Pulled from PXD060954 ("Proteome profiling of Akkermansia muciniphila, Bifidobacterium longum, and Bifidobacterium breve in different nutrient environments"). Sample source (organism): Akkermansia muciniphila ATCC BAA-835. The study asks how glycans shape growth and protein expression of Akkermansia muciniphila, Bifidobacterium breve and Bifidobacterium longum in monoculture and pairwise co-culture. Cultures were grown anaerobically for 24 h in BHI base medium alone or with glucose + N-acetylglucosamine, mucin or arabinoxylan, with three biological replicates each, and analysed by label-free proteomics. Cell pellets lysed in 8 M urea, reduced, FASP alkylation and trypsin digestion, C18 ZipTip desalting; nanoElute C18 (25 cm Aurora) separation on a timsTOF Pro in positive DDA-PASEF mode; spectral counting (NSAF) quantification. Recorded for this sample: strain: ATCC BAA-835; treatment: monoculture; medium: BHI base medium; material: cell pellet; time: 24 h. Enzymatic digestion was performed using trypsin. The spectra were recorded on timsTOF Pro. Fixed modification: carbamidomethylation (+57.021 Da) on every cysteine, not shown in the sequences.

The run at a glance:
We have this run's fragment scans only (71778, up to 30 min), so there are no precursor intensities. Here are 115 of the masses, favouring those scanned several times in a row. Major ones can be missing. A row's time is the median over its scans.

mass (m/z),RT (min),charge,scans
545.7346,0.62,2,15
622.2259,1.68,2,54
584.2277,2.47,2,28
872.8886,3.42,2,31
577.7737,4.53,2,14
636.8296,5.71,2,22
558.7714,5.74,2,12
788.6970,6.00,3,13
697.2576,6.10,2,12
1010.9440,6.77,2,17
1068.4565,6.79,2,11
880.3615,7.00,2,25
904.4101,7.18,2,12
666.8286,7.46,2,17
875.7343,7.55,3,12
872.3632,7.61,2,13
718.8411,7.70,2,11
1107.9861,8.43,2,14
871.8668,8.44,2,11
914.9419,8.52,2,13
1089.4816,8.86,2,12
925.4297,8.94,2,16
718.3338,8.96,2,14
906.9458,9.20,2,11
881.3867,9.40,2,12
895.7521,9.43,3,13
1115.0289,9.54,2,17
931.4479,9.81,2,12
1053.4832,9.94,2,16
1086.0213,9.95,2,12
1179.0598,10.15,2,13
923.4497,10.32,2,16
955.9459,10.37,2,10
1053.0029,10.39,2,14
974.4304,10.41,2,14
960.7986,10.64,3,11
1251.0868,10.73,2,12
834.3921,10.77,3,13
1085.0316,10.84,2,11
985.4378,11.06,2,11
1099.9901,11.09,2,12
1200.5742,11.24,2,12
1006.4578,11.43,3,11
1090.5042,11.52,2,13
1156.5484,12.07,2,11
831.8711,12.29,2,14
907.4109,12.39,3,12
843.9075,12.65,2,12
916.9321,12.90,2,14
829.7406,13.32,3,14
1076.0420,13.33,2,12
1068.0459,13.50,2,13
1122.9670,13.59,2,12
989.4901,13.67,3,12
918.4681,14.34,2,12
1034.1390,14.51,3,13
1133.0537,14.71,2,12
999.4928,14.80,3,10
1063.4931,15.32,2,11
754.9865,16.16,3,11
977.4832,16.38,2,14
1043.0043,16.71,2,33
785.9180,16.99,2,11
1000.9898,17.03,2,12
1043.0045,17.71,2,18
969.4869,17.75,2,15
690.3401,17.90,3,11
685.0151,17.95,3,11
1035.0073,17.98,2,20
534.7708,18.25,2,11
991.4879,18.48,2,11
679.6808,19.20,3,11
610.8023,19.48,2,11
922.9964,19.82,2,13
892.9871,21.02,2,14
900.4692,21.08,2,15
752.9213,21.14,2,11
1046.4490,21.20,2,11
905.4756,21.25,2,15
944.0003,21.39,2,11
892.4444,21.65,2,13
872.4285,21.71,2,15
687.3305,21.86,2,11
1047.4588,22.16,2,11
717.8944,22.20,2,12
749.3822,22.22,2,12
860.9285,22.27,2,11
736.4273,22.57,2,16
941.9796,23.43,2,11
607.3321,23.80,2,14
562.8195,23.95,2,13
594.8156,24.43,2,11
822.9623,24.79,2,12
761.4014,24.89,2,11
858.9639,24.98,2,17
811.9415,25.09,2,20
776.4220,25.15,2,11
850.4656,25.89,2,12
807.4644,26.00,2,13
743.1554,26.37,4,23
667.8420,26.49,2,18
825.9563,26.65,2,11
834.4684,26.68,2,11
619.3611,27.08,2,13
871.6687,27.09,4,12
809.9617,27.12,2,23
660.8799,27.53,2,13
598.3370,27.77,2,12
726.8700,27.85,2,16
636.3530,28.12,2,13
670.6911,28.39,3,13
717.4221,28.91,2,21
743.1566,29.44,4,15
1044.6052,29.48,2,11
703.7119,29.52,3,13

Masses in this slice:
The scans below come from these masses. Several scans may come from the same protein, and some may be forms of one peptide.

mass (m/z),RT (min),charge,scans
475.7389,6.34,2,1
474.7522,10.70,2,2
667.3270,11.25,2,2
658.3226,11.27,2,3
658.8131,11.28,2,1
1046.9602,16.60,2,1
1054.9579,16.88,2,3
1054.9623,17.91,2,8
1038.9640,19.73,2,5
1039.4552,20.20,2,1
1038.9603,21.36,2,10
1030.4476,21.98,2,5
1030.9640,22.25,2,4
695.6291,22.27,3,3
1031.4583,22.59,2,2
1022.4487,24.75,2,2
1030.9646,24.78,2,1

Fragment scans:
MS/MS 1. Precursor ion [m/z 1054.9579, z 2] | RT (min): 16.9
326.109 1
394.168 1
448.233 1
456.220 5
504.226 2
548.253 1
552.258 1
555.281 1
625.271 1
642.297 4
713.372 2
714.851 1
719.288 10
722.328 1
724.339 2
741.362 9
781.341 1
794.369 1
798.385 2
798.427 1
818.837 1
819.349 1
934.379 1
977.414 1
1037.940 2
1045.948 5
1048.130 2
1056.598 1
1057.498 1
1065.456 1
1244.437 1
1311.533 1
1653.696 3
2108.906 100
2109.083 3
Sequences that fit: {"GNGNIWVGGM[Oxidation]GIW[Dioxidation]DDQDAR": 0.35, "none of these": 0.65}
Fragment annotation:
326.109 1 b4-NH3
394.168 1 n/a
448.233 1 n/a
456.220 5 b5
504.226 2 n/a
548.253 1 n/a
552.258 1 n/a
555.281 1 n/a
625.271 1 b6-NH3
642.297 4 b6
713.372 2 a7
714.851 1 n/a
719.288 10 y6
722.328 1 n/a
724.339 2 b7-NH3
741.362 9 b7
781.341 1 n/a
794.369 1 n/a
798.385 2 b8
798.427 1 n/a
818.837 1 y14-NH3++
819.349 1 n/a
934.379 1 n/a
977.414 1 n/a
1037.940 2 n/a
1045.948 5 prec-H2O++
1048.130 2 n/a
1056.598 1 n/a
1057.498 1 n/a
1065.456 1 n/a
1244.437 1 n/a
1311.533 1 y11
1653.696 3 y14
2108.906 100 prec
2109.083 3 n/a

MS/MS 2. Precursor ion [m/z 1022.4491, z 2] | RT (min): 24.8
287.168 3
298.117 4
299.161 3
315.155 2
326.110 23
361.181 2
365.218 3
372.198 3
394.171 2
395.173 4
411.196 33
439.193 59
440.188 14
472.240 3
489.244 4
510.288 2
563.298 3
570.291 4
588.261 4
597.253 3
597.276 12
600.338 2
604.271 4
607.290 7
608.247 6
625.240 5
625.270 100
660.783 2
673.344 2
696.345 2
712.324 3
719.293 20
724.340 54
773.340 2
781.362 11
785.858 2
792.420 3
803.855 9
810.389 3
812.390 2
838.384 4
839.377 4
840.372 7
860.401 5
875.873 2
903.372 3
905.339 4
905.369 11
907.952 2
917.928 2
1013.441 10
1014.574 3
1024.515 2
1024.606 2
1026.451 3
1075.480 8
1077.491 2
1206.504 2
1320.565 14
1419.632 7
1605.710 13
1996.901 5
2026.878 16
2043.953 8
Sequences that fit: {"GN[Ammonia-loss]GNIWVGGMGIWDDQDAR": 0.35, "GNGN[Ammonia-loss]IWVGGMGIWDDQDAR": 0.35, "none of these": 0.30}
These differ only in where the modification sits.
Fragment annotation for the first candidate:
287.168 3 n/a
298.117 4 a4
299.161 3 n/a
315.155 2 n/a
326.110 23 b4
361.181 2 y3
365.218 3 n/a
372.198 3 n/a
394.171 2 n/a
395.173 4 n/a
411.196 33 a5
439.193 59 b5
440.188 14 n/a
472.240 3 n/a
489.244 4 y4
510.288 2 n/a
563.298 3 n/a
570.291 4 n/a
588.261 4 n/a
597.253 3 n/a
597.276 12 a6
600.338 2 n/a
604.271 4 y5
607.290 7 n/a
608.247 6 b6-NH3
625.240 5 n/a
625.270 100 b6
660.783 2 y12++
673.344 2 n/a
696.345 2 a7
712.324 3 n/a
719.293 20 y6
724.340 54 b7
773.340 2 n/a
781.362 11 b8
785.858 2 n/a
792.420 3 n/a
803.855 9 n/a
810.389 3 a9
812.390 2 n/a
838.384 4 b9
839.377 4 n/a
840.372 7 n/a
860.401 5 n/a
875.873 2 n/a
903.372 3 n/a
905.339 4 n/a
905.369 11 y7
907.952 2 n/a
917.928 2 n/a
1013.441 10 prec-H2O++
1014.574 3 n/a
1024.515 2 n/a
1024.606 2 n/a
1026.451 3 b11
1075.480 8 y9
1077.491 2 n/a
1206.504 2 y10
1320.565 14 y12
1419.632 7 y13
1605.710 13 y14
1996.901 5 n/a
2026.878 16 n/a
2043.953 8 n/a

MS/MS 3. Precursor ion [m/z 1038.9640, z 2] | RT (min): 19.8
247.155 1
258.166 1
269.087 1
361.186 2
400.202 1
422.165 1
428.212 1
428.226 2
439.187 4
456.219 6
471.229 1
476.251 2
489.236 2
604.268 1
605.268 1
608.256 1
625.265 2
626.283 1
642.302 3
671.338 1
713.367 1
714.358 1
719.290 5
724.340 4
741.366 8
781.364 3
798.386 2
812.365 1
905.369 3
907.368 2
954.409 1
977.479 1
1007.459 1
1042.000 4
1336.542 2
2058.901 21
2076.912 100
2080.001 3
Sequences that fit: {"GNGNIWVGGM[Oxidation]GIWDDQDAR": 0.99}
Fragment annotation:
247.155 1 n/a
258.166 1 n/a
269.087 1 n/a
361.186 2 y3
400.202 1 n/a
422.165 1 n/a
428.212 1 n/a
428.226 2 a5
439.187 4 b5-NH3
456.219 6 b5
471.229 1 y4-H2O
476.251 2 n/a
489.236 2 y4
604.268 1 y5
605.268 1 n/a
608.256 1 n/a
625.265 2 b6-NH3
626.283 1 n/a
642.302 3 b6
671.338 1 n/a
713.367 1 a7
714.358 1 n/a
719.290 5 y6
724.340 4 b7-NH3
741.366 8 b7
781.364 3 b8-NH3
798.386 2 b8
812.365 1 n/a
905.369 3 y7
907.368 2 n/a
954.409 1 n/a
977.479 1 n/a
1007.459 1 n/a
1042.000 4 n/a
1336.542 2 y12
2058.901 21 n/a
2076.912 100 prec
2080.001 3 n/a

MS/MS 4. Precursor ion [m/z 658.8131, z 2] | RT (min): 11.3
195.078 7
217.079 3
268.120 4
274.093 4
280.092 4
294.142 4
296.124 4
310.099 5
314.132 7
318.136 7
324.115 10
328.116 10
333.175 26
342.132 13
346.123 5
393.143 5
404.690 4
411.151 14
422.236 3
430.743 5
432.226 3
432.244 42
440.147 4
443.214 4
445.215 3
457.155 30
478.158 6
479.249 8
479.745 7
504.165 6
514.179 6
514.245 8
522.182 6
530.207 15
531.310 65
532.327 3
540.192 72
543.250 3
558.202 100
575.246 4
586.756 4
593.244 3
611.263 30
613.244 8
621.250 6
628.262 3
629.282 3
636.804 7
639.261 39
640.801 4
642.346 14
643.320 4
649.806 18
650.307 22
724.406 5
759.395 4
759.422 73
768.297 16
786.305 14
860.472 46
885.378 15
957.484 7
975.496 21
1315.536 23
Sequences that fit: {"[Gln->pyro-Glu]-QTEDTVEVVDAK": 0.99}
Fragment annotation:
195.078 7 b2-H2O
217.079 3 DT internal
268.120 4 n/a
274.093 4 n/a
280.092 4 n/a
294.142 4 n/a
296.124 4 n/a
310.099 5 n/a
314.132 7 a3
318.136 7 n/a
324.115 10 b3-H2O
328.116 10 TED-H2O internal
333.175 26 y3
342.132 13 b3
346.123 5 TED internal
393.143 5 n/a
404.690 4 n/a
411.151 14 n/a
422.236 3 n/a
430.743 5 y8++
432.226 3 n/a
432.244 42 y4
440.147 4 n/a
443.214 4 EVVD internal
445.215 3 n/a
457.155 30 b4
478.158 6 n/a
479.249 8 y9-H2O++
479.745 7 y9-NH3++
504.165 6 n/a
514.179 6 n/a
514.245 8 n/a
522.182 6 n/a
530.207 15 a5
531.310 65 y5
532.327 3 n/a
540.192 72 b5-H2O
543.250 3 n/a
558.202 100 b5
575.246 4 n/a
586.756 4 n/a
593.244 3 n/a
611.263 30 n/a
613.244 8 n/a
621.250 6 n/a
628.262 3 n/a
629.282 3 n/a
636.804 7 n/a
639.261 39 b6-H2O
640.801 4 n/a
642.346 14 y6-H2O
643.320 4 y6-NH3
649.806 18 prec-H2O++
650.307 22 prec-NH3++
724.406 5 n/a
759.395 4 n/a
759.422 73 y7
768.297 16 b7-H2O
786.305 14 b7
860.472 46 y8
885.378 15 b8
957.484 7 y9-H2O
975.496 21 y9
1315.536 23 n/a

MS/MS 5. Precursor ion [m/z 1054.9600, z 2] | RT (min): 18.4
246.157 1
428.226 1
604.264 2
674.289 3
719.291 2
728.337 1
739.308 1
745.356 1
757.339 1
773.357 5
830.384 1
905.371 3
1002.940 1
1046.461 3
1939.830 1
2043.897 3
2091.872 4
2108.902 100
Sequences that fit: {"GNGNIW[Dioxidation]VGGM[Oxidation]GIWDDQDAR": 0.35, "none of these": 0.65}
Fragment annotation:
246.157 1 y2
428.226 1 n/a
604.264 2 y5
674.289 3 b6
719.291 2 y6
728.337 1 n/a
739.308 1 n/a
745.356 1 n/a
757.339 1 n/a
773.357 5 b7
830.384 1 b8
905.371 3 y7
1002.940 1 n/a
1046.461 3 prec-NH3++
1939.830 1 n/a
2043.897 3 n/a
2091.872 4 n/a
2108.902 100 prec

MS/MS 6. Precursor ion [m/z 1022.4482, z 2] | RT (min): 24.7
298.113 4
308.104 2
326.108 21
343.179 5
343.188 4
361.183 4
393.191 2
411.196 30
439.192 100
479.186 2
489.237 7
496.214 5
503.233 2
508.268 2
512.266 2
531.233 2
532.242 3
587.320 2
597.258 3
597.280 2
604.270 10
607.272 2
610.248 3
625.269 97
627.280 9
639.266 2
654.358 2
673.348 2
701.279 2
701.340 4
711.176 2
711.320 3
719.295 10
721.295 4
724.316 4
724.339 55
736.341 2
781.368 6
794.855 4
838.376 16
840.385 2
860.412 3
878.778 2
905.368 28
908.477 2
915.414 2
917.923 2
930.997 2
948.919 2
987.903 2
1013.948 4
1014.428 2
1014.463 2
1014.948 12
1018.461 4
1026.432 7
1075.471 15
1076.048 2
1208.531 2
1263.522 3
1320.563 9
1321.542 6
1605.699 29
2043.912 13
Sequences that fit: {"GN[Ammonia-loss]GNIWVGGMGIWDDQDAR": 0.35, "GNGN[Ammonia-loss]IWVGGMGIWDDQDAR": 0.35, "none of these": 0.30}
These differ only in where the modification sits.
Fragment annotation for the first candidate:
298.113 4 a4
308.104 2 b4-H2O
326.108 21 b4
343.179 5 y3-H2O
343.188 4 n/a
361.183 4 y3
393.191 2 n/a
411.196 30 a5
439.192 100 b5
479.186 2 n/a
489.237 7 y4
496.214 5 n/a
503.233 2 n/a
508.268 2 n/a
512.266 2 n/a
531.233 2 n/a
532.242 3 n/a
587.320 2 n/a
597.258 3 n/a
597.280 2 a6
604.270 10 y5
607.272 2 b6-H2O
610.248 3 n/a
625.269 97 b6
627.280 9 n/a
639.266 2 n/a
654.358 2 n/a
673.348 2 n/a
701.279 2 y6-H2O
701.340 4 n/a
711.176 2 n/a
711.320 3 n/a
719.295 10 y6
721.295 4 n/a
724.316 4 n/a
724.339 55 b7
736.341 2 n/a
781.368 6 b8
794.855 4 y14-NH3++
838.376 16 b9
840.385 2 n/a
860.412 3 n/a
878.778 2 n/a
905.368 28 y7
908.477 2 n/a
915.414 2 n/a
917.923 2 n/a
930.997 2 n/a
948.919 2 n/a
987.903 2 n/a
1013.948 4 prec-NH3++
1014.428 2 n/a
1014.463 2 n/a
1014.948 12 n/a
1018.461 4 y8
1026.432 7 b11
1075.471 15 y9
1076.048 2 n/a
1208.531 2 n/a
1263.522 3 y11
1320.563 9 y12
1321.542 6 n/a
1605.699 29 y14
2043.912 13 n/a

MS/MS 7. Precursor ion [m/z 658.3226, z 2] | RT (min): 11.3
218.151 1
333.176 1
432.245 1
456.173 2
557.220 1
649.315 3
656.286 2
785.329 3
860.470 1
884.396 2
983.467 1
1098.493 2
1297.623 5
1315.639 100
Sequences that fit: {"QT[Dehydrated]EDTVEVVDAK": 0.45, "QTED[Dehydrated]TVEVVDAK": 0.25, "QTE[Dehydrated]DTVEVVDAK": 0.15, "none of these": 0.15}
These differ only in where the modification sits.
Fragment annotation for the first candidate:
218.151 1 y2
333.176 1 y3
432.245 1 y4
456.173 2 b4
557.220 1 b5
649.315 3 prec-H2O++
656.286 2 b6
785.329 3 b7
860.470 1 y8
884.396 2 b8
983.467 1 b9
1098.493 2 b10
1297.623 5 n/a
1315.639 100 prec

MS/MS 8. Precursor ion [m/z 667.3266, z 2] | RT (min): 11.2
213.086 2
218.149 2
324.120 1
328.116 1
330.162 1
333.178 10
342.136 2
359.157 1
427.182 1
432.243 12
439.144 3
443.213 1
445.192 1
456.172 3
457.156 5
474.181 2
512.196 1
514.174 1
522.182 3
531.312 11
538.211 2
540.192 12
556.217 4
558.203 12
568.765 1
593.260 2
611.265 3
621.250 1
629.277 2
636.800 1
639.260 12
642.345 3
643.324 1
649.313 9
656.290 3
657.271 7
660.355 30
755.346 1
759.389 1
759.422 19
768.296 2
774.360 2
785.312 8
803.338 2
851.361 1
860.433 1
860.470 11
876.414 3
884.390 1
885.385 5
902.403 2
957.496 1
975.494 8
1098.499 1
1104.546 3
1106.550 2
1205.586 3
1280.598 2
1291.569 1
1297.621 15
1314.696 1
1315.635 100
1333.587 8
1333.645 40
Against scan 4, this peptide measures about 17.03 Da heavier. Recurring here: that scan's y3, y4, y5, y7, y8 and y9. Moved by the same mass: scan 4's b3 to 359.157, b4 to 474.181, b7 to 803.338, b8 to 902.403.
Sequences that fit: {"QTEDTVEVVDAK": 0.99}
Fragment annotation:
213.086 2 b2-NH3
218.149 2 y2
324.120 1 n/a
328.116 1 n/a
330.162 1 n/a
333.178 10 y3
342.136 2 n/a
359.157 1 b3
427.182 1 n/a
432.243 12 y4
439.144 3 n/a
443.213 1 EVVD internal
445.192 1 EDTV internal
456.172 3 b4-H2O
457.156 5 b4-NH3
474.181 2 b4
512.196 1 n/a
514.174 1 n/a
522.182 3 n/a
531.312 11 y5
538.211 2 n/a
540.192 12 n/a
556.217 4 n/a
558.203 12 b5-NH3
568.765 1 n/a
593.260 2 n/a
611.265 3 n/a
621.250 1 n/a
629.277 2 n/a
636.800 1 n/a
639.260 12 n/a
642.345 3 y6-H2O
643.324 1 y6-NH3
649.313 9 n/a
656.290 3 b6-H2O
657.271 7 b6-NH3
660.355 30 y6
755.346 1 n/a
759.389 1 n/a
759.422 19 y7
768.296 2 n/a
774.360 2 n/a
785.312 8 n/a
803.338 2 b7
851.361 1 n/a
860.433 1 n/a
860.470 11 y8
876.414 3 n/a
884.390 1 b8-H2O
885.385 5 b8-NH3
902.403 2 b8
957.496 1 n/a
975.494 8 y9
1098.499 1 b10-H2O
1104.546 3 y10
1106.550 2 n/a
1205.586 3 y11
1280.598 2 n/a
1291.569 1 n/a
1297.621 15 n/a
1314.696 1 n/a
1315.635 100 n/a
1333.587 8 n/a
1333.645 40 prec

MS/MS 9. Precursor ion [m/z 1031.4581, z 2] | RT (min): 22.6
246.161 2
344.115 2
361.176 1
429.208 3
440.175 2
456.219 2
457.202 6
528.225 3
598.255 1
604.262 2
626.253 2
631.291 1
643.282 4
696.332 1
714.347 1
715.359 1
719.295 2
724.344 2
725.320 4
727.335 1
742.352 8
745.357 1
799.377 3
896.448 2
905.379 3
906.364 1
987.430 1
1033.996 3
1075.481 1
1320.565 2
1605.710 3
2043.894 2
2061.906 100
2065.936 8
Relative to scan 3, this peptide measures about 15.01 Da lighter. Shared peaks include scan 3's y3, y5, y6 and y7.
Sequences that fit: {"GN[Deamidated]GNIWVGGMGIWDDQDAR": 0.90, "GNGN[Deamidated]IWVGGMGIWDDQDAR": 0.05}
These differ only in where the modification sits.
Fragment annotation for the first candidate:
246.161 2 y2
344.115 2 b4
361.176 1 y3
429.208 3 a5
440.175 2 b5-NH3
456.219 2 n/a
457.202 6 b5
528.225 3 n/a
598.255 1 n/a
604.262 2 y5
626.253 2 b6-NH3
631.291 1 n/a
643.282 4 b6
696.332 1 n/a
714.347 1 n/a
715.359 1 n/a
719.295 2 y6
724.344 2 b7-H2O
725.320 4 b7-NH3
727.335 1 n/a
742.352 8 b7
745.357 1 n/a
799.377 3 b8
896.448 2 n/a
905.379 3 y7
906.364 1 n/a
987.430 1 b10
1033.996 3 n/a
1075.481 1 y9
1320.565 2 y12
1605.710 3 y14
2043.894 2 n/a
2061.906 100 prec
2065.936 8 n/a

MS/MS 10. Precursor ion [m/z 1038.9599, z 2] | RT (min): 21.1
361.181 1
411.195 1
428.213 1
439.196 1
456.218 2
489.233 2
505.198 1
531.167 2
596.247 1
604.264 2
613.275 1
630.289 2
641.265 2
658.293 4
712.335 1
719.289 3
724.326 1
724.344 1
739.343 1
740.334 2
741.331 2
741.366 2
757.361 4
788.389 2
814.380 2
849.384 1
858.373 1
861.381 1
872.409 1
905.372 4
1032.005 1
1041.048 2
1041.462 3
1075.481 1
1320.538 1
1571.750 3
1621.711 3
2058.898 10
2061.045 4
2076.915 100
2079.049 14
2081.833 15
Same precursor as scan 3. A modification may sit on another residue here, which would move the fragments between the two sites. Shared peaks include that scan's b5, y3, y4, y5, y6 and y7.
Sequences that fit: {"GNGNIW[Oxidation]VGGMGIWDDQDAR": 0.99}
Fragment annotation:
361.181 1 y3
411.195 1 n/a
428.213 1 n/a
439.196 1 b5-NH3
456.218 2 b5
489.233 2 y4
505.198 1 n/a
531.167 2 n/a
596.247 1 n/a
604.264 2 y5
613.275 1 n/a
630.289 2 n/a
641.265 2 b6-NH3
658.293 4 b6
712.335 1 n/a
719.289 3 y6
724.326 1 n/a
724.344 1 n/a
739.343 1 b7-H2O
740.334 2 b7-NH3
741.331 2 n/a
741.366 2 n/a
757.361 4 b7
788.389 2 n/a
814.380 2 b8
849.384 1 n/a
858.373 1 n/a
861.381 1 n/a
872.409 1 n/a
905.372 4 y7
1032.005 1 n/a
1041.048 2 n/a
1041.462 3 b11-H2O
1075.481 1 y9
1320.538 1 y12
1571.750 3 n/a
1621.711 3 y14
2058.898 10 n/a
2061.045 4 n/a
2076.915 100 prec
2079.049 14 n/a
2081.833 15 n/a

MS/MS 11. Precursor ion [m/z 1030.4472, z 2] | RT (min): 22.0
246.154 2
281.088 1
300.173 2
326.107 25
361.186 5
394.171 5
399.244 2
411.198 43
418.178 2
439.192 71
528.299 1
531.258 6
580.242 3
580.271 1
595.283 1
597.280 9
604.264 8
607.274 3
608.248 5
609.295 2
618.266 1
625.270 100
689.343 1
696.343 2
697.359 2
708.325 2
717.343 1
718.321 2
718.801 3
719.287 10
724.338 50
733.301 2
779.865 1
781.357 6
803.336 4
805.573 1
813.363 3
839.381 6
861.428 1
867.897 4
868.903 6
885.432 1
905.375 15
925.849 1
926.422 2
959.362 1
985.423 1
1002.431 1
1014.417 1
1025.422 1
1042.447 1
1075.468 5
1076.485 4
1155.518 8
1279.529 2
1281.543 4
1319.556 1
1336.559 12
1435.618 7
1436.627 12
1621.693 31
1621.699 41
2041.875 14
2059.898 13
Sequences that fit: {"GN[Ammonia-loss]GNIWVGGM[Oxidation]GIWDDQDAR": 0.35, "GNGN[Ammonia-loss]IWVGGM[Oxidation]GIWDDQDAR": 0.35, "none of these": 0.30}
These differ only in where the modification sits.
Fragment annotation for the first candidate:
246.154 2 y2
281.088 1 n/a
300.173 2 n/a
326.107 25 b4
361.186 5 y3
394.171 5 n/a
399.244 2 n/a
411.198 43 a5
418.178 2 n/a
439.192 71 b5
528.299 1 n/a
531.258 6 n/a
580.242 3 n/a
580.271 1 n/a
595.283 1 n/a
597.280 9 n/a
604.264 8 y5
607.274 3 n/a
608.248 5 b6-NH3
609.295 2 n/a
618.266 1 n/a
625.270 100 b6
689.343 1 n/a
696.343 2 a7
697.359 2 n/a
708.325 2 n/a
717.343 1 n/a
718.321 2 y13++
718.801 3 n/a
719.287 10 y6
724.338 50 b7
733.301 2 n/a
779.865 1 n/a
781.357 6 b8
803.336 4 n/a
805.573 1 n/a
813.363 3 n/a
839.381 6 n/a
861.428 1 n/a
867.897 4 y15++
868.903 6 n/a
885.432 1 n/a
905.375 15 y7
925.849 1 n/a
926.422 2 n/a
959.362 1 n/a
985.423 1 b10
1002.431 1 n/a
1014.417 1 n/a
1025.422 1 b11-NH3
1042.447 1 b11
1075.468 5 y9
1076.485 4 n/a
1155.518 8 b12
1279.529 2 y11
1281.543 4 n/a
1319.556 1 n/a
1336.559 12 y12
1435.618 7 y13
1436.627 12 n/a
1621.693 31 n/a
1621.699 41 y14
2041.875 14 n/a
2059.898 13 n/a

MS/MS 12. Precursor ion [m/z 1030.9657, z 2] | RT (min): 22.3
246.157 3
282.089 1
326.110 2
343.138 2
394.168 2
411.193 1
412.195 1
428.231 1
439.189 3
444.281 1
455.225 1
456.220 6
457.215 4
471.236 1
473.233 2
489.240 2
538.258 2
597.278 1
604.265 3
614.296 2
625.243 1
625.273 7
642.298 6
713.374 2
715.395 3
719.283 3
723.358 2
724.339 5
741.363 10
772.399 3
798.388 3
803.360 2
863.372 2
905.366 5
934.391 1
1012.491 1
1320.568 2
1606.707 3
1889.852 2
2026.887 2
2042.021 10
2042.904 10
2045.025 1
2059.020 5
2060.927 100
Relative to scan 9, the neutral mass is about 0.98 Da lighter. Shared peaks include scan 9's y2, y5, y6, y7 and y12. Moved by the same mass: scan 9's b4 to 343.138, b5 to 456.220, b6 to 642.298, b7 to 741.363, b8 to 798.388.
Sequences that fit: {"GNGNIWVGGMGIWDDQDAR": 0.99}
Fragment annotation:
246.157 3 y2
282.089 1 n/a
326.110 2 b4-NH3
343.138 2 b4
394.168 2 n/a
411.193 1 n/a
412.195 1 n/a
428.231 1 n/a
439.189 3 b5-NH3
444.281 1 n/a
455.225 1 n/a
456.220 6 b5
457.215 4 n/a
471.236 1 y4-H2O
473.233 2 n/a
489.240 2 y4
538.258 2 n/a
597.278 1 n/a
604.265 3 y5
614.296 2 n/a
625.243 1 n/a
625.273 7 b6-NH3
642.298 6 b6
713.374 2 a7
715.395 3 n/a
719.283 3 y6
723.358 2 b7-H2O
724.339 5 b7-NH3
741.363 10 b7
772.399 3 n/a
798.388 3 b8
803.360 2 y14++
863.372 2 n/a
905.366 5 y7
934.391 1 n/a
1012.491 1 n/a
1320.568 2 y12
1606.707 3 n/a
1889.852 2 y17
2026.887 2 n/a
2042.021 10 n/a
2042.904 10 n/a
2045.025 1 n/a
2059.020 5 n/a
2060.927 100 prec

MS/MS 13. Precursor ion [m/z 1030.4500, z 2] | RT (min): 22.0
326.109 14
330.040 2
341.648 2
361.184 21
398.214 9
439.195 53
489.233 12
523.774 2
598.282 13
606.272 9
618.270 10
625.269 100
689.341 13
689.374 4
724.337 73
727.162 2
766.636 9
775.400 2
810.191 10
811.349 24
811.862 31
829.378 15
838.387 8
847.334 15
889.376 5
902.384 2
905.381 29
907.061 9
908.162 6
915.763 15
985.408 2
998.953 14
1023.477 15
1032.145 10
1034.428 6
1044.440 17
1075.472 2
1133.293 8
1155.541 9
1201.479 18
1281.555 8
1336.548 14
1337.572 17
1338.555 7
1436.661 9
Sequences that fit: {"GN[Ammonia-loss]GNIWVGGM[Oxidation]GIWDDQDAR": 0.35, "GNGN[Ammonia-loss]IWVGGM[Oxidation]GIWDDQDAR": 0.35, "none of these": 0.30}
These differ only in where the modification sits.
Fragment annotation for the first candidate:
326.109 14 b4
330.040 2 n/a
341.648 2 n/a
361.184 21 y3
398.214 9 n/a
439.195 53 b5
489.233 12 y4
523.774 2 n/a
598.282 13 n/a
606.272 9 n/a
618.270 10 n/a
625.269 100 b6
689.341 13 n/a
689.374 4 n/a
724.337 73 b7
727.162 2 n/a
766.636 9 n/a
775.400 2 n/a
810.191 10 n/a
811.349 24 y14++
811.862 31 n/a
829.378 15 n/a
838.387 8 b9
847.334 15 n/a
889.376 5 n/a
902.384 2 n/a
905.381 29 y7
907.061 9 n/a
908.162 6 n/a
915.763 15 n/a
985.408 2 b10
998.953 14 n/a
1023.477 15 n/a
1032.145 10 n/a
1034.428 6 n/a
1044.440 17 n/a
1075.472 2 y9
1133.293 8 n/a
1155.541 9 b12
1201.479 18 n/a
1281.555 8 n/a
1336.548 14 y12
1337.572 17 n/a
1338.555 7 n/a
1436.661 9 n/a

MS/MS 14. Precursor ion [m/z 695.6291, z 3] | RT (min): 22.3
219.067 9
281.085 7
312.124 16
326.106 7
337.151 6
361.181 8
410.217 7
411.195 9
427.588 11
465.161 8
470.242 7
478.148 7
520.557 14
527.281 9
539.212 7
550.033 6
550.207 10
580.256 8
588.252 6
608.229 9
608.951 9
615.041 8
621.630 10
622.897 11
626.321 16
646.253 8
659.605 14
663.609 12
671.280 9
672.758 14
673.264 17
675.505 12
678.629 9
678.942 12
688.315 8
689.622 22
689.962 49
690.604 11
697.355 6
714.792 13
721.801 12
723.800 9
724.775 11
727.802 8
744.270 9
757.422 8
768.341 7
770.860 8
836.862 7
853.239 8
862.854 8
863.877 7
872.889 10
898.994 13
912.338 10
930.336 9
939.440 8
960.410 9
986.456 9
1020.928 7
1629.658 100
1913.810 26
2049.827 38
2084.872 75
Sequences that fit: not identified

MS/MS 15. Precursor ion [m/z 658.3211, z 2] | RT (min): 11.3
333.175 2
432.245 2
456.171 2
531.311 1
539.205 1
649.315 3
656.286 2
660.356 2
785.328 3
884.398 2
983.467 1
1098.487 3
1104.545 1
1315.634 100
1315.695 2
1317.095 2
Relative to scan 8, this peptide measures about 18.01 Da lighter. Shared peaks include scan 8's y3, y4, y5, y6 and y10. Shifted by that mass: scan 8's b4 to 456.171, b7 to 785.328, b8 to 884.398.
Sequences that fit: {"QT[Dehydrated]EDTVEVVDAK": 0.75, "QTEDT[Dehydrated]VEVVDAK": 0.05, "none of these": 0.20}
These differ only in where the modification sits.
Fragment annotation for the first candidate:
333.175 2 y3
432.245 2 y4
456.171 2 b4
531.311 1 y5
539.205 1 b5-H2O
649.315 3 prec-H2O++
656.286 2 b6
660.356 2 y6
785.328 3 b7
884.398 2 b8
983.467 1 b9
1098.487 3 b10
1104.545 1 y10
1315.634 100 prec
1315.695 2 n/a
1317.095 2 n/a

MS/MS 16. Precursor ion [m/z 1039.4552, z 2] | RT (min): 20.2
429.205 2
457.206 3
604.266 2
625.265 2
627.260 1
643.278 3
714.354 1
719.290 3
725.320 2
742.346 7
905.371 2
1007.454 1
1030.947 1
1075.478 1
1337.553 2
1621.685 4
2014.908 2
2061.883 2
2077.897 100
Compared with scan 3, this peptide measures about 0.98 Da heavier. Recurring here: scan 3's y5, y6 and y7. Shifted by that mass: scan 3's b5 to 457.206, b6 to 643.278, b7 to 742.346.
Sequences that fit: {"GN[Deamidated]GNIWVGGM[Oxidation]GIWDDQDAR": 0.70, "GNGN[Deamidated]IWVGGM[Oxidation]GIWDDQDAR": 0.10, "none of these": 0.20}
These differ only in where the modification sits.
Fragment annotation for the first candidate:
429.205 2 a5
457.206 3 b5
604.266 2 y5
625.265 2 b6-H2O
627.260 1 n/a
643.278 3 b6
714.354 1 a7
719.290 3 y6
725.320 2 b7-NH3
742.346 7 b7
905.371 2 y7
1007.454 1 prec-CH4SO++
1030.947 1 prec-NH3++
1075.478 1 y9
1337.553 2 n/a
1621.685 4 y14
2014.908 2 n/a
2061.883 2 n/a
2077.897 100 prec

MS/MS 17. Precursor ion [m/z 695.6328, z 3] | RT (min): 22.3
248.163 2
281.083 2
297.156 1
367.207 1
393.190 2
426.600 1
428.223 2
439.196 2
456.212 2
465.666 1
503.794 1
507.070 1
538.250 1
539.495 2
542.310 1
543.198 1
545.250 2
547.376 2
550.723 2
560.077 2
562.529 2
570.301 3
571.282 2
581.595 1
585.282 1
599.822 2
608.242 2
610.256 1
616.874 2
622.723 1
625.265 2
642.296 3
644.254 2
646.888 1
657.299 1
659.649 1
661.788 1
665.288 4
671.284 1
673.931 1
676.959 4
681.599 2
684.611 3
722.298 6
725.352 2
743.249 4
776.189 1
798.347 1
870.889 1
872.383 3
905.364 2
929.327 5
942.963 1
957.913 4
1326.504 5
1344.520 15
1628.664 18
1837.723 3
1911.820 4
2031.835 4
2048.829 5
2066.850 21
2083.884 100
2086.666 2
Sequences that fit: {"GNGNIWVGGMGIWDDQDAR and an aluminium ion in place of three protons (+23.958 Da), position not fixed by the fragments": 0.40, "none of these": 0.60}
Fragment annotation:
248.163 2 n/a
281.083 2 n/a
297.156 1 n/a
367.207 1 n/a
393.190 2 n/a
426.600 1 n/a
428.223 2 a5
439.196 2 b5-NH3
456.212 2 b5
465.666 1 n/a
503.794 1 n/a
507.070 1 n/a
538.250 1 n/a
539.495 2 n/a
542.310 1 n/a
543.198 1 n/a
545.250 2 n/a
547.376 2 n/a
550.723 2 n/a
560.077 2 n/a
562.529 2 n/a
570.301 3 n/a
571.282 2 n/a
581.595 1 n/a
585.282 1 n/a
599.822 2 n/a
608.242 2 n/a
610.256 1 n/a
616.874 2 n/a
622.723 1 n/a
625.265 2 b6-NH3
642.296 3 b6
644.254 2 y11++
646.888 1 n/a
657.299 1 n/a
659.649 1 n/a
661.788 1 n/a
665.288 4 n/a
671.284 1 n/a
673.931 1 n/a
676.959 4 n/a
681.599 2 n/a
684.611 3 n/a
722.298 6 y13++
725.352 2 n/a
743.249 4 y6
776.189 1 n/a
798.347 1 n/a
870.889 1 n/a
872.383 3 n/a
905.364 2 n/a
929.327 5 y7
942.963 1 n/a
957.913 4 n/a
1326.504 5 y12-H2O
1344.520 15 y12
1628.664 18 n/a
1837.723 3 n/a
1911.820 4 n/a
2031.835 4 n/a
2048.829 5 n/a
2066.850 21 n/a
2083.884 100 n/a
2086.666 2 n/a

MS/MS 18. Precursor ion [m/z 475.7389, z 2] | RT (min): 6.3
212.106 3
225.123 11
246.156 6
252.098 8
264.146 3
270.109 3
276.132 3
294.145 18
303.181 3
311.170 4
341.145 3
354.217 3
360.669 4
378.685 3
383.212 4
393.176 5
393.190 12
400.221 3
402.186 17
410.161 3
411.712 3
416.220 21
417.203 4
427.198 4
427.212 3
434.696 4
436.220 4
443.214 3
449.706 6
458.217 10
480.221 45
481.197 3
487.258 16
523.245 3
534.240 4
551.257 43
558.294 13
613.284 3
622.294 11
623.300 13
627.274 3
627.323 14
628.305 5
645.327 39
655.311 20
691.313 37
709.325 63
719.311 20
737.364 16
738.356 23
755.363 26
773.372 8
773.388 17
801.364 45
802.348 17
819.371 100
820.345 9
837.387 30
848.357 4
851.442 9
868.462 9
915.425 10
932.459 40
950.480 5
Sequences that fit: {"IQSAASM[Oxidation]AR": 0.99}
Fragment annotation:
212.106 3 n/a
225.123 11 b2-NH3
246.156 6 y2
252.098 8 n/a
264.146 3 n/a
270.109 3 n/a
276.132 3 y5++
294.145 18 n/a
303.181 3 n/a
311.170 4 b3-H2O
341.145 3 n/a
354.217 3 n/a
360.669 4 n/a
378.685 3 n/a
383.212 4 n/a
393.176 5 n/a
393.190 12 y3
400.221 3 b4
402.186 17 n/a
410.161 3 n/a
411.712 3 n/a
416.220 21 y4-CH4SO
417.203 4 n/a
427.198 4 n/a
427.212 3 n/a
434.696 4 n/a
436.220 4 n/a
443.214 3 n/a
449.706 6 n/a
458.217 10 n/a
480.221 45 y4
481.197 3 n/a
487.258 16 y5-CH4SO
523.245 3 n/a
534.240 4 y5-NH3
551.257 43 y5
558.294 13 b6
613.284 3 n/a
622.294 11 y6
623.300 13 n/a
627.274 3 n/a
627.323 14 n/a
628.305 5 n/a
645.327 39 y7-CH4SO
655.311 20 n/a
691.313 37 y7-H2O
709.325 63 y7
719.311 20 n/a
737.364 16 n/a
738.356 23 n/a
755.363 26 n/a
773.372 8 n/a
773.388 17 y8-CH4SO
801.364 45 n/a
802.348 17 n/a
819.371 100 y8-H2O
820.345 9 n/a
837.387 30 y8
848.357 4 n/a
851.442 9 n/a
868.462 9 n/a
915.425 10 n/a
932.459 40 n/a
950.480 5 n/a

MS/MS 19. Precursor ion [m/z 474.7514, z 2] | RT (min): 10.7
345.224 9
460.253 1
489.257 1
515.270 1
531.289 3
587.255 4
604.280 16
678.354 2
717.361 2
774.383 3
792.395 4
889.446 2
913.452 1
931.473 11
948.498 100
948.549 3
Sequences that fit: {"RNFADLGR": 0.99}
Fragment annotation:
345.224 9 y3
460.253 1 y4
489.257 1 b4
515.270 1 n/a
531.289 3 y5
587.255 4 b5-NH3
604.280 16 b5
678.354 2 y6
717.361 2 b6
774.383 3 b7
792.395 4 y7
889.446 2 n/a
913.452 1 n/a
931.473 11 n/a
948.498 100 prec
948.549 3 n/a

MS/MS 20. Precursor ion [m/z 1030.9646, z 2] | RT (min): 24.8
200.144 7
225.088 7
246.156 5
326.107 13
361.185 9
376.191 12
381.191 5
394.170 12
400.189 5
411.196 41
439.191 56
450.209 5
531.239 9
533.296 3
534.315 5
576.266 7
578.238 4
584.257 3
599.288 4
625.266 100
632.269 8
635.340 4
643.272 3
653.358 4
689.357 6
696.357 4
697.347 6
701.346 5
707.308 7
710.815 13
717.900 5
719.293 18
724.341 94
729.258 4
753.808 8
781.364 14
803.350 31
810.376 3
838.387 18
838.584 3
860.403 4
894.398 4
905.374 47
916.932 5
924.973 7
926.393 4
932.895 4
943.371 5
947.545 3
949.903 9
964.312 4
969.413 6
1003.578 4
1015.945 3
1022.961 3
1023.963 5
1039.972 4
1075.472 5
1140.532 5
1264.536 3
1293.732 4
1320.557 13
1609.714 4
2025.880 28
Same precursor as scan 12, but 3 min later. Recurring here: scan 12's y2, y6, y7, y12 and y14++.
Sequences that fit: {"GNGNIWVGGMGIWDDQDAR": 0.98}
Fragment annotation:
200.144 7 n/a
225.088 7 n/a
246.156 5 y2
326.107 13 b4-NH3
361.185 9 y3
376.191 12 n/a
381.191 5 n/a
394.170 12 n/a
400.189 5 n/a
411.196 41 n/a
439.191 56 b5-NH3
450.209 5 n/a
531.239 9 n/a
533.296 3 n/a
534.315 5 n/a
576.266 7 n/a
578.238 4 n/a
584.257 3 n/a
599.288 4 n/a
625.266 100 b6-NH3
632.269 8 y11++
635.340 4 n/a
643.272 3 n/a
653.358 4 n/a
689.357 6 n/a
696.357 4 n/a
697.347 6 n/a
701.346 5 n/a
707.308 7 n/a
710.815 13 n/a
717.900 5 n/a
719.293 18 y6
724.341 94 b7-NH3
729.258 4 n/a
753.808 8 n/a
781.364 14 b8-NH3
803.350 31 y14++
810.376 3 n/a
838.387 18 b9-NH3
838.584 3 n/a
860.403 4 n/a
894.398 4 n/a
905.374 47 y7
916.932 5 y16++
924.973 7 n/a
926.393 4 n/a
932.895 4 n/a
943.371 5 n/a
947.545 3 n/a
949.903 9 n/a
964.312 4 n/a
969.413 6 b10-NH3
1003.578 4 n/a
1015.945 3 n/a
1022.961 3 n/a
1023.963 5 n/a
1039.972 4 n/a
1075.472 5 y9
1140.532 5 n/a
1264.536 3 n/a
1293.732 4 n/a
1320.557 13 y12
1609.714 4 n/a
2025.880 28 n/a

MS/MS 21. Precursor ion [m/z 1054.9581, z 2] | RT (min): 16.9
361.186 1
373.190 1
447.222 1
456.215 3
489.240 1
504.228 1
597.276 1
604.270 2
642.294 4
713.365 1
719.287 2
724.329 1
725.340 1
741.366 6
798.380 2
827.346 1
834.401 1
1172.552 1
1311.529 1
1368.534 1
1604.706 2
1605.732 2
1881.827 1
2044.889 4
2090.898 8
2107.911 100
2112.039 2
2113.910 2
Relative to scan 3, the neutral mass is about 31.99 Da heavier. Recurring here: scan 3's b5, b6, b7, b8, y3, y4, y5 and y6. Shifted by that mass: that scan's y12 to 1368.534.
Sequences that fit: {"GNGNIWVGGM[Oxidation]GIW[Dioxidation]DDQDAR": 0.90}
Fragment annotation:
361.186 1 y3
373.190 1 n/a
447.222 1 n/a
456.215 3 b5
489.240 1 y4
504.228 1 n/a
597.276 1 n/a
604.270 2 y5
642.294 4 b6
713.365 1 a7
719.287 2 y6
724.329 1 b7-NH3
725.340 1 n/a
741.366 6 b7
798.380 2 b8
827.346 1 y14++
834.401 1 n/a
1172.552 1 b12
1311.529 1 y11
1368.534 1 y12
1604.706 2 n/a
1605.732 2 n/a
1881.827 1 n/a
2044.889 4 n/a
2090.898 8 n/a
2107.911 100 n/a
2112.039 2 n/a
2113.910 2 n/a

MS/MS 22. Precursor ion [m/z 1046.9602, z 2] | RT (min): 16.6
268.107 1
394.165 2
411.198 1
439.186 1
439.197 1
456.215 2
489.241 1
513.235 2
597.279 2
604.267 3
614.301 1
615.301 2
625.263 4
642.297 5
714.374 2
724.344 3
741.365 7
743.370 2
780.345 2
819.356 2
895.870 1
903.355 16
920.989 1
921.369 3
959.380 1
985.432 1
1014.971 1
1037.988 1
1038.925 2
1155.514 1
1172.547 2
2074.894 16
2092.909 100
Sequences that fit: {"GNGNIWVGGM[Oxidation]GIW[Oxidation]DDQDAR": 0.40, "none of these": 0.60}
Fragment annotation:
268.107 1 n/a
394.165 2 n/a
411.198 1 n/a
439.186 1 n/a
439.197 1 b5-NH3
456.215 2 b5
489.241 1 y4
513.235 2 n/a
597.279 2 n/a
604.267 3 y5
614.301 1 a6
615.301 2 n/a
625.263 4 n/a
642.297 5 b6
714.374 2 n/a
724.344 3 b7-NH3
741.365 7 b7
743.370 2 n/a
780.345 2 n/a
819.356 2 y14++
895.870 1 n/a
903.355 16 y7-H2O
920.989 1 n/a
921.369 3 y7
959.380 1 n/a
985.432 1 n/a
1014.971 1 n/a
1037.988 1 n/a
1038.925 2 n/a
1155.514 1 b12-NH3
1172.547 2 b12
2074.894 16 n/a
2092.909 100 prec

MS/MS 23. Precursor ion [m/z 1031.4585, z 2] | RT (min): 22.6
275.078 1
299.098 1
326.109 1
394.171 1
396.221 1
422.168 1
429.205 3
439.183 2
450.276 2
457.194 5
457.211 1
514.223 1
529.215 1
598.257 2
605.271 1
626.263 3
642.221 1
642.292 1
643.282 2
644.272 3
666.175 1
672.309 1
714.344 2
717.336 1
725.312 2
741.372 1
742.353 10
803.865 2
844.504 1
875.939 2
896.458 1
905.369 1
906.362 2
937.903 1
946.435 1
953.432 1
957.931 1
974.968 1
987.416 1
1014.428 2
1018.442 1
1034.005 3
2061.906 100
The same precursor as scan 9 and at about the same time. Shared peaks include scan 9's b5, b6, b7, b10 and y7.
Sequences that fit: {"GN[Deamidated]GNIWVGGMGIWDDQDAR": 0.65, "GNGN[Deamidated]IWVGGMGIWDDQDAR": 0.15, "none of these": 0.20}
These differ only in where the modification sits.
Fragment annotation for the first candidate:
275.078 1 n/a
299.098 1 n/a
326.109 1 b4-H2O
394.171 1 n/a
396.221 1 n/a
422.168 1 n/a
429.205 3 a5
439.183 2 n/a
450.276 2 n/a
457.194 5 n/a
457.211 1 b5
514.223 1 n/a
529.215 1 n/a
598.257 2 n/a
605.271 1 n/a
626.263 3 b6-NH3
642.221 1 n/a
642.292 1 n/a
643.282 2 b6
644.272 3 n/a
666.175 1 n/a
672.309 1 n/a
714.344 2 n/a
717.336 1 n/a
725.312 2 b7-NH3
741.372 1 n/a
742.353 10 b7
803.865 2 n/a
844.504 1 n/a
875.939 2 n/a
896.458 1 n/a
905.369 1 y7
906.362 2 n/a
937.903 1 n/a
946.435 1 n/a
953.432 1 n/a
957.931 1 n/a
974.968 1 n/a
987.416 1 b10
1014.428 2 n/a
1018.442 1 y8
1034.005 3 n/a
2061.906 100 prec

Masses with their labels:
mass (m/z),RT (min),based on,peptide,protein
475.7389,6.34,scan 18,IQSAASM[Oxidation]AR,Outer membrane autotransporter barrel domain protein (B2UPY9)
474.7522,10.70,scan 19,RNFADLGR,Outer membrane autotransporter barrel domain protein (B2UPY9)
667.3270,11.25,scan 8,QTEDTVEVVDAK,Outer membrane autotransporter barrel domain protein (B2UPY9)
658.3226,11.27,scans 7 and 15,QT[Dehydrated]EDTVEVVDAK (uncertain),"Outer membrane autotransporter barrel domain protein (B2UPY9), if the peptide is right"
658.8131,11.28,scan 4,[Gln->pyro-Glu]-QTEDTVEVVDAK,Outer membrane autotransporter barrel domain protein (B2UPY9)
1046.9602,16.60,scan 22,GNGNIWVGGM[Oxidation]GIW[Oxidation]DDQDAR (only a guess),"Outer membrane autotransporter barrel domain protein (B2UPY9), if the peptide is right"
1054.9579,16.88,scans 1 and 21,GNGNIWVGGM[Oxidation]GIW[Dioxidation]DDQDAR,Outer membrane autotransporter barrel domain protein (B2UPY9)
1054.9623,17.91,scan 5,GNGNIW[Dioxidation]VGGM[Oxidation]GIWDDQDAR (only a guess),"Outer membrane autotransporter barrel domain protein (B2UPY9), if the peptide is right"
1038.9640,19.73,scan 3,GNGNIWVGGM[Oxidation]GIWDDQDAR,Outer membrane autotransporter barrel domain protein (B2UPY9)
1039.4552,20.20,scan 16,GN[Deamidated]GNIWVGGM[Oxidation]GIWDDQDAR (site uncertain),Outer membrane autotransporter barrel domain protein (B2UPY9)
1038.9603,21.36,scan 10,GNGNIW[Oxidation]VGGMGIWDDQDAR,Outer membrane autotransporter barrel domain protein (B2UPY9)
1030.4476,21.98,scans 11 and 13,GN[Ammonia-loss]GNIWVGGM[Oxidation]GIWDDQDAR (only a guess),"Outer membrane autotransporter barrel domain protein (B2UPY9), if the peptide is right"
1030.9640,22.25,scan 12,GNGNIWVGGMGIWDDQDAR,Outer membrane autotransporter barrel domain protein (B2UPY9)
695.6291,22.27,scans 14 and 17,GNGNIWVGGMGIWDDQDAR with an aluminium ion in place of three protons (+23.958 Da) (unlocalised) (only a guess),"Outer membrane autotransporter barrel domain protein (B2UPY9), if the peptide is right"
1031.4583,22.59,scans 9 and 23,GN[Deamidated]GNIWVGGMGIWDDQDAR (site uncertain),Outer membrane autotransporter barrel domain protein (B2UPY9)
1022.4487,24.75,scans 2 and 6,GN[Ammonia-loss]GNIWVGGMGIWDDQDAR (only a guess),"Outer membrane autotransporter barrel domain protein (B2UPY9), if the peptide is right"
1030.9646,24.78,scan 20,GNGNIWVGGMGIWDDQDAR,Outer membrane autotransporter barrel domain protein (B2UPY9)

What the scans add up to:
- Scans 3, 4, 7, 8, 9, 10, 12, 16, 18, 19, 20 and 21: 4 peptides of Outer membrane autotransporter barrel domain protein (Amuc_0687, B2UPY9). These scans cover residues 730-758 and 770-788 of its 1044 residues. Scans 1, 2, 5, 6, 11, 13, 15, 17, 22 and 23 may belong here too.